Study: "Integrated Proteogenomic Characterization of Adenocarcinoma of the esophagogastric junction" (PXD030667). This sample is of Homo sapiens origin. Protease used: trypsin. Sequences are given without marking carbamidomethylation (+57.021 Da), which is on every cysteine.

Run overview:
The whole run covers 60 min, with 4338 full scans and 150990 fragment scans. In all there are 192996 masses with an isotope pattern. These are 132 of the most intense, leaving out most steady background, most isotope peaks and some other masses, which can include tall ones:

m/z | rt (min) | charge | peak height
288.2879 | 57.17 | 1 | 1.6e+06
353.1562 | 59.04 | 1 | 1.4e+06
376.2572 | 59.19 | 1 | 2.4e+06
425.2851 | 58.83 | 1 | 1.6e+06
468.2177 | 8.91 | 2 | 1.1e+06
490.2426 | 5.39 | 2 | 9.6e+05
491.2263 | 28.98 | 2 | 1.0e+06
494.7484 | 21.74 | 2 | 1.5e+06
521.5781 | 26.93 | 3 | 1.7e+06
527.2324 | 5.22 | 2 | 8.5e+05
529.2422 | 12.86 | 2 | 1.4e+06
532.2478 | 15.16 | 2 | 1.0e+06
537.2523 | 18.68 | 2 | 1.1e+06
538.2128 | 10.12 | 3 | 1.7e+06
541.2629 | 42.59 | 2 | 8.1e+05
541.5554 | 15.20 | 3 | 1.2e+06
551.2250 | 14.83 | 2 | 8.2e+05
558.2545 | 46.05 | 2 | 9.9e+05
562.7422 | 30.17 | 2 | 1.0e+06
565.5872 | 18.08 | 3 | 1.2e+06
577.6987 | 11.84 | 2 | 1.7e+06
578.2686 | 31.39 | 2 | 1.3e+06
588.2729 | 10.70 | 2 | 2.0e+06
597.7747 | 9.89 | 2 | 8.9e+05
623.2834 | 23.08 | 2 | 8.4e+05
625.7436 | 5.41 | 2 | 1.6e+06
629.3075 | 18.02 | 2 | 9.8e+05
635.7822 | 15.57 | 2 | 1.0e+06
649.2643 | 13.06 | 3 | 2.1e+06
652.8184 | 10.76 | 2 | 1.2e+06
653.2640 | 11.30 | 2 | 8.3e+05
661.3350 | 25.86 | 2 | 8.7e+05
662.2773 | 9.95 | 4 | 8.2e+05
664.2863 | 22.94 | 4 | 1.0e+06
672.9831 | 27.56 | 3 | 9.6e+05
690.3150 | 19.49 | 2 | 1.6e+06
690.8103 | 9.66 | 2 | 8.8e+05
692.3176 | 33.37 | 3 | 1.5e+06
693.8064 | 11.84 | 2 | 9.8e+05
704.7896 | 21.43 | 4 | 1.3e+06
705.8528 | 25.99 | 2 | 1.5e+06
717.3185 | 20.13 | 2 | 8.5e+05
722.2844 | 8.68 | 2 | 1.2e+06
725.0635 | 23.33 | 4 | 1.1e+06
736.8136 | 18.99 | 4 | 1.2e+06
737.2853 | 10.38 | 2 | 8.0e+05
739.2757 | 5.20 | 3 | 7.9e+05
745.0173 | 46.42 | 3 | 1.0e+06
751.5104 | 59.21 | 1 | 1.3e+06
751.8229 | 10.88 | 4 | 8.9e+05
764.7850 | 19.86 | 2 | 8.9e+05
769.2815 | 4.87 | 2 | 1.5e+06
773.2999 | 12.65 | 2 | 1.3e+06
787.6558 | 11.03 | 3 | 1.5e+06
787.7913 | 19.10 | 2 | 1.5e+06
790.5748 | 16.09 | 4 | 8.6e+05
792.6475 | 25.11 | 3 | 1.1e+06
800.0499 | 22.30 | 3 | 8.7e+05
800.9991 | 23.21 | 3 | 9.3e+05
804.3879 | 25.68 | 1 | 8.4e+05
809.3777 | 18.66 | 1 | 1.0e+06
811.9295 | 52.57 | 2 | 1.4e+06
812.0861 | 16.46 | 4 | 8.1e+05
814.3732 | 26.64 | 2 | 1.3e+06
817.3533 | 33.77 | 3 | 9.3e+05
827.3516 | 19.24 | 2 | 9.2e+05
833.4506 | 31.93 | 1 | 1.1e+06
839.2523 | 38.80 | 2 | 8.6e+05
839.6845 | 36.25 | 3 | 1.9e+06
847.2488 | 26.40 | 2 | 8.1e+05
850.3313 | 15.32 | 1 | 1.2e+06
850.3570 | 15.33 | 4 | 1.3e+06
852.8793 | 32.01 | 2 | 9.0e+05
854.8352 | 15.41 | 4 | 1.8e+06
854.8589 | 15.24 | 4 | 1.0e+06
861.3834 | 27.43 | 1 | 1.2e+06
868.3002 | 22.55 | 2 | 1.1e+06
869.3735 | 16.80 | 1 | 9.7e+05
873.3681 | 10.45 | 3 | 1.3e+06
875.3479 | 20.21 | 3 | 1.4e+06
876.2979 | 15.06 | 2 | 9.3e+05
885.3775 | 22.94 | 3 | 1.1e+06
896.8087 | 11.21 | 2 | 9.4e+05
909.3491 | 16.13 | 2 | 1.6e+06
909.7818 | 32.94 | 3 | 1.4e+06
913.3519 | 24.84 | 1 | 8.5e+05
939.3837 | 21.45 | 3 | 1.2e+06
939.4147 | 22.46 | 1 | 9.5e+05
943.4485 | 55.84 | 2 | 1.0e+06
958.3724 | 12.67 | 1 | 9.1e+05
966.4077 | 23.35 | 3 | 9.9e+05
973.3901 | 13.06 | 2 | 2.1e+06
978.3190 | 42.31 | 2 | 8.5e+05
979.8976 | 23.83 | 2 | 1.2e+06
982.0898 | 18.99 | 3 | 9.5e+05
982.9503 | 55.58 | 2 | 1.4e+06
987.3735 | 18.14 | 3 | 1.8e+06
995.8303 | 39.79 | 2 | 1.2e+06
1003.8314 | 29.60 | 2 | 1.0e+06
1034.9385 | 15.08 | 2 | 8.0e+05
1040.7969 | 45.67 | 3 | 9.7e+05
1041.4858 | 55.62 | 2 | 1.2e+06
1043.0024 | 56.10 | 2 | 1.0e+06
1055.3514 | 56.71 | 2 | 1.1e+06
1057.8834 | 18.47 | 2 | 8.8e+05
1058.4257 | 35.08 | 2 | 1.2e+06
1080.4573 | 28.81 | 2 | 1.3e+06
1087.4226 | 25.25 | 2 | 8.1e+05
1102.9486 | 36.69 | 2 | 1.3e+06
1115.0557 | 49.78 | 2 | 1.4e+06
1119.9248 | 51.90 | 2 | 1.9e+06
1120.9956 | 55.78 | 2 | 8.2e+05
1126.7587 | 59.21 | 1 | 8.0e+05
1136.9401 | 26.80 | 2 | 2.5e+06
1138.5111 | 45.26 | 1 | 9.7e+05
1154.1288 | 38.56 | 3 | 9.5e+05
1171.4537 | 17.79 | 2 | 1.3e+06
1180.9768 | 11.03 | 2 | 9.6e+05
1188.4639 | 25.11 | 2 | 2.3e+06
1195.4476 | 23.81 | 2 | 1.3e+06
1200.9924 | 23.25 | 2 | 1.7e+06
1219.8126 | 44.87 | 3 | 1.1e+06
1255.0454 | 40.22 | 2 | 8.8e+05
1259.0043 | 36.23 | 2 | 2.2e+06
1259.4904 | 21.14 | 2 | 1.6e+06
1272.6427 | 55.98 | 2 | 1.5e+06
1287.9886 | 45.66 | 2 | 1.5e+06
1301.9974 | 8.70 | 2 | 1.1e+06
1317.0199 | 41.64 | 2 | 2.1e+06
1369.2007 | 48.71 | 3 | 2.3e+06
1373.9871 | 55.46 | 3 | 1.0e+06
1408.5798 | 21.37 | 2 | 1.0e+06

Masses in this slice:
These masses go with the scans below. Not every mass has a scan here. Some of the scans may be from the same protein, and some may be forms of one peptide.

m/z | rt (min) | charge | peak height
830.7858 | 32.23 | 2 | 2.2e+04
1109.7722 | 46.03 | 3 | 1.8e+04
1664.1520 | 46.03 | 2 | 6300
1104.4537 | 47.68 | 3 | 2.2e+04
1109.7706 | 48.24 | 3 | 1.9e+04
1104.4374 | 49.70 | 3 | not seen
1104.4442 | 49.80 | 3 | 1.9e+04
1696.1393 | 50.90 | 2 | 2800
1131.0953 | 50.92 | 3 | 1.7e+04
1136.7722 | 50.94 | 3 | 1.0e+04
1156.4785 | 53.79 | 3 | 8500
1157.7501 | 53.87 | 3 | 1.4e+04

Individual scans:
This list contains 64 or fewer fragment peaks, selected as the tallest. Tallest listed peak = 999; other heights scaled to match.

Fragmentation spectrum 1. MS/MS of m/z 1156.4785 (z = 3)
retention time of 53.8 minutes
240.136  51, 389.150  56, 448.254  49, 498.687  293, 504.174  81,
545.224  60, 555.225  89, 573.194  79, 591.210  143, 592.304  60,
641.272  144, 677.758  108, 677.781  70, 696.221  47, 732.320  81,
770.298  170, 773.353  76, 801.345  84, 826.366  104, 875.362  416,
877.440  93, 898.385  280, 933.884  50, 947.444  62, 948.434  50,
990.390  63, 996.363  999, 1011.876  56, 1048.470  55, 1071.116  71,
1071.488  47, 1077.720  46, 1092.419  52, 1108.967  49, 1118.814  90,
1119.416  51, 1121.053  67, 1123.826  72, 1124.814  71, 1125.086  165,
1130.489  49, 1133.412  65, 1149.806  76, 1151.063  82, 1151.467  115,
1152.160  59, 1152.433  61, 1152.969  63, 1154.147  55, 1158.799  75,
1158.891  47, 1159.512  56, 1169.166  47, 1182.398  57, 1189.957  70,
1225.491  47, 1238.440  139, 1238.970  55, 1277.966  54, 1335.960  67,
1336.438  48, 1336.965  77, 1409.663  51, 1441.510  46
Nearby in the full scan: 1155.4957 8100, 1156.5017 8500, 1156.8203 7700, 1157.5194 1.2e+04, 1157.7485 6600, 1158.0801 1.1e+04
Sequence: RMQEDSPLGGGSSGEDDPLGEEDLPSEEDS[+79.9663]PR [45%]; alternatively RMQEDSPLGGGSSGEDDPLGEEDLPS[+79.9663]EEDSPR [15%]
Localization is not certain.
Protein: Carbonic anhydrase 9 (CA9, Q16790), if the peptide is right
Peak identities (first sequence): [(996.36, "y8"), (498.69, "y8 2+"), (555.23, "y9 2+"), (770.30, "y13 2+"), (875.36, "y15 2+"), (990.39, "y17 2+"), (1071.49, "b10"), (898.39, "y8-H3PO4"), (1092.42, "y9-NH3"), (1189.96, "y22-H2O 2+"), (389.15, "internal-MQE"), (504.17, "internal-MQED"), (641.27, "internal-PLGEED")]

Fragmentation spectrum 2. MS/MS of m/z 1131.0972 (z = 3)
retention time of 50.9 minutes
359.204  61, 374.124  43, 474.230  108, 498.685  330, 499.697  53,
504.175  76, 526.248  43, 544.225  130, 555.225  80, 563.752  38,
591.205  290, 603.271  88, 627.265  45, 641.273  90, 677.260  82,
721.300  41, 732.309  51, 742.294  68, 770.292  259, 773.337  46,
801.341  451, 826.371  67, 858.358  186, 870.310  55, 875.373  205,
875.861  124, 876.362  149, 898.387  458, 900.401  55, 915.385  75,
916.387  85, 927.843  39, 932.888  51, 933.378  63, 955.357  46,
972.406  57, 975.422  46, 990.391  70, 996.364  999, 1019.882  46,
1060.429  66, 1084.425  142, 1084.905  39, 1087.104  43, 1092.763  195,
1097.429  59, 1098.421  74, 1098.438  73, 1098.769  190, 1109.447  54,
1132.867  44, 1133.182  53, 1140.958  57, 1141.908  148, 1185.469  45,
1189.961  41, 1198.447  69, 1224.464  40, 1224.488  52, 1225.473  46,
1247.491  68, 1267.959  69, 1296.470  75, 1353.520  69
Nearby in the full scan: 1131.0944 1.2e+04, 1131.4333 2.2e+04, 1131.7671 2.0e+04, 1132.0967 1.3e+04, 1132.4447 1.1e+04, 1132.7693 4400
Sequence: MQEDSPLGGGSS[+79.9663]GEDDPLGEEDLPS[+79.9663]EEDSPR [60%]; alternatively MQEDSPLGGGS[+79.9663]SGEDDPLGEEDLPS[+79.9663]EEDSPR [40%]
Localization is not certain.
Protein: Carbonic anhydrase 9 (CA9, Q16790)
Peak identities (first sequence): [(359.20, "y3"), (474.23, "y4"), (603.27, "y5"), (732.31, "y6"), (996.36, "y8"), (498.69, "y8 2+"), (1109.45, "y9"), (555.23, "y9 2+"), (1224.49, "y10"), (1353.52, "y11"), (677.26, "y11 2+"), (770.29, "y13 2+"), (875.37, "y15 2+"), (990.39, "y17 2+"), (504.18, "b4"), (591.21, "b5"), (801.34, "b7"), (858.36, "b8"), (915.39, "b9"), (972.41, "b10"), (898.39, "y8-H3PO4"), (563.75, "y10-H3PO4 2+"), (721.30, "y13-H3PO4 2+"), (826.37, "y15-H3PO4 2+"), (1189.96, "y22-H3PO4 2+"), (1185.47, "b13-H3PO4"), (1098.44, "precursor-H3PO4 3+"), (526.25, "internal-PLGEE"), (641.27, "internal-PLGEED"), (916.39, "b9 iso1"), (1098.77, "precursor-H3PO4 3+ iso1")]

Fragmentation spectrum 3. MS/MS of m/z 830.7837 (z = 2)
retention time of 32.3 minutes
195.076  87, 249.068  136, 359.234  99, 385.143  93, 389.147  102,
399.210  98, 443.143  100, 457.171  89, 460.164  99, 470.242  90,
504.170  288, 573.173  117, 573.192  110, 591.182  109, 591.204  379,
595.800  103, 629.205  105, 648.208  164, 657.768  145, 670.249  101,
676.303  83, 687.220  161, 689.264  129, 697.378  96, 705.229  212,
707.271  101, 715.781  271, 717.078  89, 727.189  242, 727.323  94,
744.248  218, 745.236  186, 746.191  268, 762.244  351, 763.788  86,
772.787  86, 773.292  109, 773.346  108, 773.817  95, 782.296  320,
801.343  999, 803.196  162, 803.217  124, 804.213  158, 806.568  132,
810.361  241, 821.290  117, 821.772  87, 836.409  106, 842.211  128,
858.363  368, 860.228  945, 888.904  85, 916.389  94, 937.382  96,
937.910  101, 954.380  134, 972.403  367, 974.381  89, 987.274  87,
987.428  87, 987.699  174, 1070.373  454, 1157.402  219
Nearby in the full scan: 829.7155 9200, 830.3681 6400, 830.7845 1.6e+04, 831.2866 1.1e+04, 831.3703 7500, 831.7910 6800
Sequence: MQEDSPLGGGSS[+79.9663]GEDD [60%]; alternatively MQEDSPLGGGS[+79.9663]SGEDD [40%]
Localization is not certain.
Protein: Carbonic anhydrase 9 (CA9, Q16790)
Peak identities (first sequence): [(249.07, "y2"), (746.19, "y7"), (803.22, "y8"), (860.23, "y9"), (1070.37, "y11"), (1157.40, "y12"), (389.15, "b3"), (504.17, "b4"), (591.20, "b5"), (801.34, "b7"), (858.36, "b8"), (972.40, "b10"), (591.18, "y6-H3PO4"), (648.21, "y7-H3PO4"), (705.23, "y8-H3PO4"), (762.24, "y9-H3PO4"), (842.21, "y9-H2O"), (573.19, "b5-H2O"), (670.25, "b6-H2O"), (954.38, "b10-H2O"), (773.35, "a7"), (821.77, "precursor-H2O 2+"), (460.16, "internal-QEDS")]

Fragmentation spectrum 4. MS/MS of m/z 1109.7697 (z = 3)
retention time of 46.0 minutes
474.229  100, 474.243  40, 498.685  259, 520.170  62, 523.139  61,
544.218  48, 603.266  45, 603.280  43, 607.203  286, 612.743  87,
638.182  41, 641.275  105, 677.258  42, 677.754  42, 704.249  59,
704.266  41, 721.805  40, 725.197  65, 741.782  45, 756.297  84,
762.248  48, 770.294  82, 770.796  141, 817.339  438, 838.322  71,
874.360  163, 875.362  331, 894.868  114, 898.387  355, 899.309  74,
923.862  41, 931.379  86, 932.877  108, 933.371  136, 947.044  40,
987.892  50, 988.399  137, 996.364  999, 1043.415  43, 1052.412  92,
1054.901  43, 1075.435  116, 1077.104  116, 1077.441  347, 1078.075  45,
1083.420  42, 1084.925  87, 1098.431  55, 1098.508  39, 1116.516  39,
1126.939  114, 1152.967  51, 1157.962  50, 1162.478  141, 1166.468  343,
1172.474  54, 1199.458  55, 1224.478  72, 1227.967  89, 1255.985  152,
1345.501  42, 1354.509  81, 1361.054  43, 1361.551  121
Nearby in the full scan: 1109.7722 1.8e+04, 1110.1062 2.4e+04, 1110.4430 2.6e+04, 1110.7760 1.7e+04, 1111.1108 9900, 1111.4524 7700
Sequence: M[+15.9949]QEDSPLGGGSSGEDDPLGEEDLPS[+79.9663]EEDSPR [90%]; alternatively M[+15.9949]QEDSPLGGGSSGEDDPLGEEDLPSEEDS[+79.9663]PR [10%]
Localization is not certain.
Protein: Carbonic anhydrase 9 (CA9, Q16790)
Peak identities (first sequence): [(474.23, "y4"), (899.31, "y7"), (996.36, "y8"), (498.69, "y8 2+"), (1224.48, "y10"), (612.74, "y10 2+"), (677.26, "y11 2+"), (741.78, "y12 2+"), (770.29, "y13 2+"), (875.36, "y15 2+"), (932.88, "y16 2+"), (1054.90, "y18 2+"), (1083.42, "y19 2+"), (1126.94, "y20 2+"), (1255.99, "y24 2+"), (1361.05, "y26 2+"), (520.17, "b4"), (607.20, "b5"), (704.25, "b6"), (817.34, "b7"), (874.36, "b8"), (931.38, "b9"), (988.40, "b10"), (1075.44, "b11"), (1162.48, "b12"), (898.39, "y8-H3PO4"), (923.86, "y16-H2O 2+"), (1077.10, "precursor-H3PO4 3+"), (523.14, "internal-PS[+79.9663]EE"), (641.28, "internal-PLGEED"), (725.20, "internal-PS[+79.9663]EEDS"), (677.75, "y11 2+ iso1"), (770.80, "y13 2+ iso1"), (933.37, "y16 2+ iso1"), (1077.44, "precursor-H3PO4 3+ iso1"), (1361.55, "y26 2+ iso1")]

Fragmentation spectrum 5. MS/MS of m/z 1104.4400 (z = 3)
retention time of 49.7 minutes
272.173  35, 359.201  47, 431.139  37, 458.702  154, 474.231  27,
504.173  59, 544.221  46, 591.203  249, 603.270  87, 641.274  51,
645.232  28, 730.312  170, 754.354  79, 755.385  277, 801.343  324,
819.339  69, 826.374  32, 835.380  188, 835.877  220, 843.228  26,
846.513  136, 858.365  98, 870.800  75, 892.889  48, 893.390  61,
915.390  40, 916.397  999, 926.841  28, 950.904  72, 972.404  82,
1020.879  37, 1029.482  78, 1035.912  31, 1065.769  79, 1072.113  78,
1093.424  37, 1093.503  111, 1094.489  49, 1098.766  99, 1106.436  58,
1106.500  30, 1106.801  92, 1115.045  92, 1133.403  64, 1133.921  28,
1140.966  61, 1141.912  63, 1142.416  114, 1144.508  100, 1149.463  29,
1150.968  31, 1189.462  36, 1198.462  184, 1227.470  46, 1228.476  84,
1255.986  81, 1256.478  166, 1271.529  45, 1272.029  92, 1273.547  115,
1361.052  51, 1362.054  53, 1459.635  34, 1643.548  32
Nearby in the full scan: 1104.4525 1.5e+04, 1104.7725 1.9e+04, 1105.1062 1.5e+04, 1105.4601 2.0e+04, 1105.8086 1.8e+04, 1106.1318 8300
Relative to scan 4, the neutral mass is about 15.99 Da lighter. The peaks in common include scan 4's y4, y24 2+ and y26 2+. Moved by the same mass: scan 4's b4 to 504.17, b5 to 591.20, b7 to 801.34, b8 to 858.37, b9 to 915.39.
Sequence: MQEDSPLGGGSS[+79.9663]GEDDPLGEEDLPSEEDSPR [55%]; alternatively MQEDSPLGGGS[+79.9663]SGEDDPLGEEDLPSEEDSPR [45%]
Localization is not certain.
Protein: Carbonic anhydrase 9 (CA9, Q16790)
Peak identities (first sequence): [(272.17, "y2"), (359.20, "y3"), (474.23, "y4"), (603.27, "y5"), (819.34, "y7"), (916.40, "y8"), (458.70, "y8 2+"), (1029.48, "y9"), (1144.51, "y10"), (1273.55, "y11"), (1459.64, "y13"), (730.31, "y13 2+"), (835.38, "y15 2+"), (892.89, "y16 2+"), (1227.47, "y23 2+"), (1255.99, "y24 2+"), (1361.05, "y26 2+"), (504.17, "b4"), (591.20, "b5"), (801.34, "b7"), (858.37, "b8"), (915.39, "b9"), (972.40, "b10"), (826.37, "y15-H2O 2+"), (1098.77, "precursor-NH3 3+"), (431.14, "internal-GEED"), (641.27, "internal-PLGEED"), (645.23, "internal-PSEEDS"), (835.88, "y15 2+ iso1"), (893.39, "y16 2+ iso1"), (1256.48, "y24 2+ iso1")]

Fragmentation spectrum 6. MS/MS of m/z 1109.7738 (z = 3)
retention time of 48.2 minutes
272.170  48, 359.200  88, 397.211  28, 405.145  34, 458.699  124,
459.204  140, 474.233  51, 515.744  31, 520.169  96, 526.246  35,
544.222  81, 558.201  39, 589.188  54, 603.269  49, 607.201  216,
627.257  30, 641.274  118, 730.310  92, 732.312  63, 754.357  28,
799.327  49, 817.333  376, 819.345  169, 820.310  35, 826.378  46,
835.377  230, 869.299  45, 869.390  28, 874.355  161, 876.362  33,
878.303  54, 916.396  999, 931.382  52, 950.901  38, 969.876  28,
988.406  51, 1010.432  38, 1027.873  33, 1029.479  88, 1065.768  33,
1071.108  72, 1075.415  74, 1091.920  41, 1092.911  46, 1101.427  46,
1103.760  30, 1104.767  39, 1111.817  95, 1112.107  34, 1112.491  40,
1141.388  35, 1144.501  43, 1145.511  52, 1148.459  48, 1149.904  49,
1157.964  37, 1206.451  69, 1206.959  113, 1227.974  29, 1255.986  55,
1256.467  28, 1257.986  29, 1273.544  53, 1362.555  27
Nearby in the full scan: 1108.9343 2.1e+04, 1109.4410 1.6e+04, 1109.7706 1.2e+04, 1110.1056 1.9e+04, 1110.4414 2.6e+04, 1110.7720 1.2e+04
Same precursor as scan 4, but 2 min later. A modification may sit on another residue here, which would move the fragments between the two sites. Shared peaks include scan 4's b5, b7, b8, b9, b10, b11, y4 and y24 2+.
Sequence: M[+15.9949]QEDSPLGGGSS[+79.9663]GEDDPLGEEDLPSEEDSPR [65%]; alternatively M[+15.9949]QEDSPLGGGS[+79.9663]SGEDDPLGEEDLPSEEDSPR [35%]
Localization is not certain.
Protein: Carbonic anhydrase 9 (CA9, Q16790)
Peak identities (first sequence): [(272.17, "y2"), (359.20, "y3"), (474.23, "y4"), (603.27, "y5"), (732.31, "y6"), (819.35, "y7"), (916.40, "y8"), (458.70, "y8 2+"), (1029.48, "y9"), (1144.50, "y10"), (1273.54, "y11"), (730.31, "y13 2+"), (835.38, "y15 2+"), (1255.99, "y24 2+"), (405.15, "b3"), (520.17, "b4"), (607.20, "b5"), (817.33, "b7"), (874.36, "b8"), (931.38, "b9"), (988.41, "b10"), (1075.42, "b11"), (826.38, "y15-H2O 2+"), (589.19, "b5-H2O"), (799.33, "b7-H2O"), (1103.76, "precursor-H2O 3+"), (526.25, "internal-PLGEE"), (558.20, "internal-PSEED"), (641.27, "internal-PLGEED"), (459.20, "y8 2+ iso1"), (1145.51, "y10 iso1")]

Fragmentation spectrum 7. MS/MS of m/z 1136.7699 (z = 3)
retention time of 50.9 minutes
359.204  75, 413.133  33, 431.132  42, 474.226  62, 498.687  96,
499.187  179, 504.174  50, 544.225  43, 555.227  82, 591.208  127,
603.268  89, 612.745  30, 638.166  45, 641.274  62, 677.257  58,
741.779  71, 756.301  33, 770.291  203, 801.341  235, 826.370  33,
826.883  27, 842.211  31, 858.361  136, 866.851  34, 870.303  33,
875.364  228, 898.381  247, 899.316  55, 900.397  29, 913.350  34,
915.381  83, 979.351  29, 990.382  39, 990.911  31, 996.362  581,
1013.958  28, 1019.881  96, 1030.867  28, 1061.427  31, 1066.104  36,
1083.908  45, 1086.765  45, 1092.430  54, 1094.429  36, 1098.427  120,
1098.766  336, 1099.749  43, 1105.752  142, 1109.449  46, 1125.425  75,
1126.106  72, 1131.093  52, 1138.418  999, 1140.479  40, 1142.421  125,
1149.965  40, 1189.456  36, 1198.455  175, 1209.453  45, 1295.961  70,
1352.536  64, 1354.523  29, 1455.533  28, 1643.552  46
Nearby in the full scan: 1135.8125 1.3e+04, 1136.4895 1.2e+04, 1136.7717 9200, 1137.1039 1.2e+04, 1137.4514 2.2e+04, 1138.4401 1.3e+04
Sequence: M[+15.9949]QEDS[+79.9663]PLGGGSSGEDDPLGEEDLPS[+79.9663]EEDSPR picked at isotope +1 [55%]; alternatively MQEDSP[+15.9949]LGGGS[+79.9663]SGEDDPLGEEDLPS[+79.9663]EEDSPR picked at isotope +1 [10%]; alternatively M[+15.9949]QEDSPLGGGS[+79.9663]SGEDDPLGEEDLPS[+79.9663]EEDSPR picked at isotope +1 [10%]; alternatively M[+15.9949]QEDSPLGGGSS[+79.9663]GEDDPLGEEDLPS[+79.9663]EEDSPR picked at isotope +1 [10%]
Localization is not certain.
Protein: Carbonic anhydrase 9 (CA9, Q16790)
Peak identities (first sequence): [(359.20, "y3"), (474.23, "y4"), (603.27, "y5"), (899.32, "y7"), (996.36, "y8"), (498.69, "y8 2+"), (1109.45, "y9"), (555.23, "y9 2+"), (612.75, "y10 2+"), (677.26, "y11 2+"), (741.78, "y12 2+"), (770.29, "y13 2+"), (875.36, "y15 2+"), (990.38, "y17 2+"), (801.34, "y7-H3PO4"), (898.38, "y8-H3PO4"), (979.35, "y8-NH3"), (1092.43, "y9-NH3"), (826.37, "y15-H3PO4 2+"), (866.85, "y15-NH3 2+"), (1149.97, "y22-H3PO4 2+"), (1352.54, "y26-NH3 2+"), (638.17, "internal-PS[+79.9663]EED"), (641.27, "internal-PLGEED"), (499.19, "y8 2+ iso1")]

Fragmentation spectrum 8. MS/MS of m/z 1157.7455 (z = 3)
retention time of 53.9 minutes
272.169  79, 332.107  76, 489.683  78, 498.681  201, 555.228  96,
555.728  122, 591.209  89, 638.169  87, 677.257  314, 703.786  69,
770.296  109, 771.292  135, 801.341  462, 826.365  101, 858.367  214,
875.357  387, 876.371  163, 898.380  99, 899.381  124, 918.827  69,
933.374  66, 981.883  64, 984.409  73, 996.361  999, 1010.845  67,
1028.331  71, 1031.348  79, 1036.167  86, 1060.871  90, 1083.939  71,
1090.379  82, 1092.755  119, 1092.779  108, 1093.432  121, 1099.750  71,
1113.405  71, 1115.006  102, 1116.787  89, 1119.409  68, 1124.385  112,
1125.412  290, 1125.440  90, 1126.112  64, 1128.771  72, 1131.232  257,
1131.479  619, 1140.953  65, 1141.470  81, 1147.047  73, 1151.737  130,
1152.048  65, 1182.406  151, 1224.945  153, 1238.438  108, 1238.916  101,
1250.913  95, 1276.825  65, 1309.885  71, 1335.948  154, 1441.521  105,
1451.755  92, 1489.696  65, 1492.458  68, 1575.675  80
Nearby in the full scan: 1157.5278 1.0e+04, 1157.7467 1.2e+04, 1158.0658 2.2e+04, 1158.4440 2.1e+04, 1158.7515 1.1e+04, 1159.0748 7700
Relative to scan 4, this peptide measures about 143.93 Da heavier. The peaks in common include scan 4's y8, y8 2+, y11 2+, y13 2+ and y15 2+.
Sequence: MQEDSPLGGGS[+79.9663]S[+79.9663]GEDDPLGEEDLPSEEDS[+79.9663]PR [75%]; alternatively MQEDSPLGGGS[+79.9663]S[+79.9663]GEDDPLGEEDLPS[+79.9663]EEDSPR [5%]
Localization is not certain.
Protein: Carbonic anhydrase 9 (CA9, Q16790), if the peptide is right
Peak identities (first sequence): [(272.17, "y2"), (996.36, "y8"), (498.68, "y8 2+"), (555.23, "y9 2+"), (677.26, "y11 2+"), (770.30, "y13 2+"), (875.36, "y15 2+"), (1335.95, "y24 2+"), (591.21, "b5"), (801.34, "b7"), (858.37, "b8"), (1492.46, "b14"), (898.38, "y8-H3PO4"), (489.68, "y8-H2O 2+"), (826.37, "y15-H3PO4 2+"), (981.88, "y17-NH3 2+"), (1151.74, "precursor-H2O 3+"), (1152.05, "precursor-NH3 3+"), (332.11, "internal-EDS"), (555.73, "y9 2+ iso1")]

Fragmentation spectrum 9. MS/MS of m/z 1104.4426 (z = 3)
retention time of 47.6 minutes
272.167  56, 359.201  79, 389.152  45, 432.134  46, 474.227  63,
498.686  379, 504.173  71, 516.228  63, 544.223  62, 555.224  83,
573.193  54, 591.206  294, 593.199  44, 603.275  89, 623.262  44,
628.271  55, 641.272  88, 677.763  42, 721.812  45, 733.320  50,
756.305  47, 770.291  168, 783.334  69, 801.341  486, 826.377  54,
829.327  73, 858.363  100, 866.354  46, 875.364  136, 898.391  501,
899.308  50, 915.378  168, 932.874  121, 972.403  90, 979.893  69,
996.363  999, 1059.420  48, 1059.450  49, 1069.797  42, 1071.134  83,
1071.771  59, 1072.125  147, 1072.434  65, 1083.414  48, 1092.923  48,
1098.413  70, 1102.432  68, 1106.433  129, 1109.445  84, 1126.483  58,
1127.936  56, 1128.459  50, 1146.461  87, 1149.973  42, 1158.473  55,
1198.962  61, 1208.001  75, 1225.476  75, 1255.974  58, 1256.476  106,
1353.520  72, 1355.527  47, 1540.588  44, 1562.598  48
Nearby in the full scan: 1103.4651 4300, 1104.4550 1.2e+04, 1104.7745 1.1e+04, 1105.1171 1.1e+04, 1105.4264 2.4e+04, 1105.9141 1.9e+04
Relative to scan 4, the neutral mass is about 15.98 Da lighter. Recurring here: that scan's y7, y8, y8 2+, y13 2+, y15 2+, y16 2+, y19 2+ and y24 2+. Moved by the same mass: that scan's b7 to 801.34, b8 to 858.36, b9 to 915.38, b10 to 972.40, b11 to 1059.45.
Sequence: MQEDSPLGGGSSGEDDPLGEEDLPS[+79.9663]EEDSPR [99%]
Protein: Carbonic anhydrase 9 (CA9, Q16790)
Peak identities: [(272.17, "y2"), (359.20, "y3"), (474.23, "y4"), (603.28, "y5"), (899.31, "y7"), (996.36, "y8"), (498.69, "y8 2+"), (1109.45, "y9"), (555.22, "y9 2+"), (1353.52, "y11"), (770.29, "y13 2+"), (875.36, "y15 2+"), (932.87, "y16 2+"), (1083.41, "y19 2+"), (1198.96, "y22 2+"), (1255.97, "y24 2+"), (389.15, "b3"), (504.17, "b4"), (591.21, "b5"), (801.34, "b7"), (858.36, "b8"), (915.38, "b9"), (972.40, "b10"), (1059.45, "b11"), (1146.46, "b12"), (1562.60, "b16"), (898.39, "y8-H3PO4"), (1126.48, "y10-H3PO4"), (628.27, "y11-H3PO4 2+"), (826.38, "y15-H3PO4 2+"), (866.35, "y15-H2O 2+"), (1149.97, "y22-H3PO4 2+"), (573.19, "b5-H2O"), (783.33, "b7-H2O"), (1128.46, "b12-H2O"), (1071.77, "precursor-H3PO4 3+"), (641.27, "internal-PLGEED"), (1256.48, "y24 2+ iso1")]

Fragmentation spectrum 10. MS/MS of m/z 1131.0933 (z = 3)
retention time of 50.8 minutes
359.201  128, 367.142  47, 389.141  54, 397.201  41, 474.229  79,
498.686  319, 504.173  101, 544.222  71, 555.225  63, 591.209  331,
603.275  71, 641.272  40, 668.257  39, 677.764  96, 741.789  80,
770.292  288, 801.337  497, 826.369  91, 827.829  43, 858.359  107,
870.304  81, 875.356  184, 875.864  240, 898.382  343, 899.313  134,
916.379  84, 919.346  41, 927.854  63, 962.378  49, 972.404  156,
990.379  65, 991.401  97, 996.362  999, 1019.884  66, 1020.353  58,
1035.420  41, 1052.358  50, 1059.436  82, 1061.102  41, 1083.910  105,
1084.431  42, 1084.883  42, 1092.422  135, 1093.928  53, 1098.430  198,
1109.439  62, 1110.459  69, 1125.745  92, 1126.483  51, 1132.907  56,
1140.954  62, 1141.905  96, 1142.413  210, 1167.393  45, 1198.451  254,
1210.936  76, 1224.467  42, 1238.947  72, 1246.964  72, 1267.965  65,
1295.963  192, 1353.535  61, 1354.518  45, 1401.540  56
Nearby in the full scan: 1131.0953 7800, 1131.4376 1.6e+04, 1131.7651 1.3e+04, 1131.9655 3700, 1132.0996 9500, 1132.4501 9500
Against scan 9, the neutral mass is about 79.95 Da heavier. The peaks in common include scan 9's y7, y8, y8 2+, y9, y9 2+, y11, y13 2+ and y15 2+. Moved by the same mass, divided by the ion's charge: scan 9's y22 2+ to 1238.95, y24 2+ to 1295.96.
Sequence: MQEDSPLGGGSS[+79.9663]GEDDPLGEEDLPS[+79.9663]EEDSPR [85%]; alternatively MQEDSPLGGGS[+79.9663]SGEDDPLGEEDLPS[+79.9663]EEDSPR [15%]
Localization is not certain.
Protein: Carbonic anhydrase 9 (CA9, Q16790)
Peak identities (first sequence): [(359.20, "y3"), (474.23, "y4"), (603.28, "y5"), (899.31, "y7"), (996.36, "y8"), (498.69, "y8 2+"), (1109.44, "y9"), (555.23, "y9 2+"), (1224.47, "y10"), (1353.54, "y11"), (741.79, "y12 2+"), (770.29, "y13 2+"), (875.36, "y15 2+"), (990.38, "y17 2+"), (1238.95, "y22 2+"), (1295.96, "y24 2+"), (389.14, "b3"), (504.17, "b4"), (591.21, "b5"), (801.34, "b7"), (858.36, "b8"), (972.40, "b10"), (1059.44, "b11"), (898.38, "y8-H3PO4"), (1092.42, "y9-NH3"), (1126.48, "y10-H3PO4"), (668.26, "y11-H2O 2+"), (826.37, "y15-H3PO4 2+"), (1246.96, "y24-H3PO4 2+"), (1098.43, "precursor-H3PO4 3+"), (641.27, "internal-PLGEED"), (875.86, "y15 2+ iso1")]

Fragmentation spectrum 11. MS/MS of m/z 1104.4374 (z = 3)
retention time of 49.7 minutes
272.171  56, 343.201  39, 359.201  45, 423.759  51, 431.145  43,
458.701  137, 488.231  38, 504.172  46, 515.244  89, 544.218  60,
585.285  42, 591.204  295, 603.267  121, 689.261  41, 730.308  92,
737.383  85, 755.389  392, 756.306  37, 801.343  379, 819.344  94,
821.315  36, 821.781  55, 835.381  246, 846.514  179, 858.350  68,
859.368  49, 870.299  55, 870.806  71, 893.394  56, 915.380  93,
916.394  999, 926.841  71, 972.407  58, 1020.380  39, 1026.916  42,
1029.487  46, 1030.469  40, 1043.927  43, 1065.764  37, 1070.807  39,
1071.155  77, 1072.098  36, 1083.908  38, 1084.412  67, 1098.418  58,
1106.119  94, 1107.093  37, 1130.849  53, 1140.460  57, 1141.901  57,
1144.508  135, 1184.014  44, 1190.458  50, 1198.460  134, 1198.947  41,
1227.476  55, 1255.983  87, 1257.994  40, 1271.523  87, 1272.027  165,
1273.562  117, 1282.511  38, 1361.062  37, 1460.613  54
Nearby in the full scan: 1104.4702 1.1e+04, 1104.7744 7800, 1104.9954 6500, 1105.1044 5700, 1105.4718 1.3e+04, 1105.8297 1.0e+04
Same precursor as scan 9, but 2 min later. A modification may sit on another residue here, which would move the fragments between the two sites. Recurring here: that scan's b8, b9, b10, y2, y3, y5, y22 2+ and y24 2+.
Sequence: MQEDSPLGGGSS[+79.9663]GEDDPLGEEDLPSEEDSPR [50%]; alternatively MQEDSPLGGGS[+79.9663]SGEDDPLGEEDLPSEEDSPR [45%]
Localization is not certain.
Protein: Carbonic anhydrase 9 (CA9, Q16790)
Peak identities (first sequence): [(272.17, "y2"), (359.20, "y3"), (603.27, "y5"), (819.34, "y7"), (916.39, "y8"), (458.70, "y8 2+"), (1029.49, "y9"), (515.24, "y9 2+"), (1144.51, "y10"), (1273.56, "y11"), (730.31, "y13 2+"), (835.38, "y15 2+"), (1198.95, "y22 2+"), (1227.48, "y23 2+"), (1255.98, "y24 2+"), (1361.06, "y26 2+"), (504.17, "b4"), (591.20, "b5"), (801.34, "b7"), (858.35, "b8"), (915.38, "b9"), (972.41, "b10"), (1190.46, "y22-NH3 2+"), (1098.42, "precursor-H2O 3+")]

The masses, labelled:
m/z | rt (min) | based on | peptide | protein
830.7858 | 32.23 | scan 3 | MQEDSPLGGGSS[+79.9663]GEDD (site uncertain) | CA9
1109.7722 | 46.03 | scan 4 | M[+15.9949]QEDSPLGGGSSGEDDPLGEEDLPS[+79.9663]EEDSPR (site uncertain) | CA9
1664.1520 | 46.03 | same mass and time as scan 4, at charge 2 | M[+15.9949]QEDSPLGGGSSGEDDPLGEEDLPS[+79.9663]EEDSPR (site uncertain) | CA9
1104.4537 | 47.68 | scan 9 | MQEDSPLGGGSSGEDDPLGEEDLPS[+79.9663]EEDSPR | CA9
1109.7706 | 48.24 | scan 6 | M[+15.9949]QEDSPLGGGSS[+79.9663]GEDDPLGEEDLPSEEDSPR (site uncertain) | CA9
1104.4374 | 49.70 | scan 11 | MQEDSPLGGGSS[+79.9663]GEDDPLGEEDLPSEEDSPR (site uncertain) | CA9
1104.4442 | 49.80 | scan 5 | MQEDSPLGGGSS[+79.9663]GEDDPLGEEDLPSEEDSPR (site uncertain) | CA9
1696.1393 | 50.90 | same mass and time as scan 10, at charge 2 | MQEDSPLGGGSS[+79.9663]GEDDPLGEEDLPS[+79.9663]EEDSPR (site uncertain) | CA9
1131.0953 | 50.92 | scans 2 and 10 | MQEDSPLGGGSS[+79.9663]GEDDPLGEEDLPS[+79.9663]EEDSPR (site uncertain) | CA9
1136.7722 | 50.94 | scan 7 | M[+15.9949]QEDS[+79.9663]PLGGGSSGEDDPLGEEDLPS[+79.9663]EEDSPR picked at isotope +1 (site uncertain) | CA9
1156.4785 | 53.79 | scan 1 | RMQEDSPLGGGSSGEDDPLGEEDLPSEEDS[+79.9663]PR (only a guess) | CA9, if the peptide is right
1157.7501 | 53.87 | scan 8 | MQEDSPLGGGS[+79.9663]S[+79.9663]GEDDPLGEEDLPSEEDS[+79.9663]PR (uncertain) | CA9, if the peptide is right

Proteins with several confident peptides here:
- Scans 2, 3, 4, 5, 6, 7, 9, 10 and 11: 2 peptides of Carbonic anhydrase 9 (CA9, Q16790). These scans cover residues 43-73 of its 459 residues. Scans 1 and 8 may belong here too.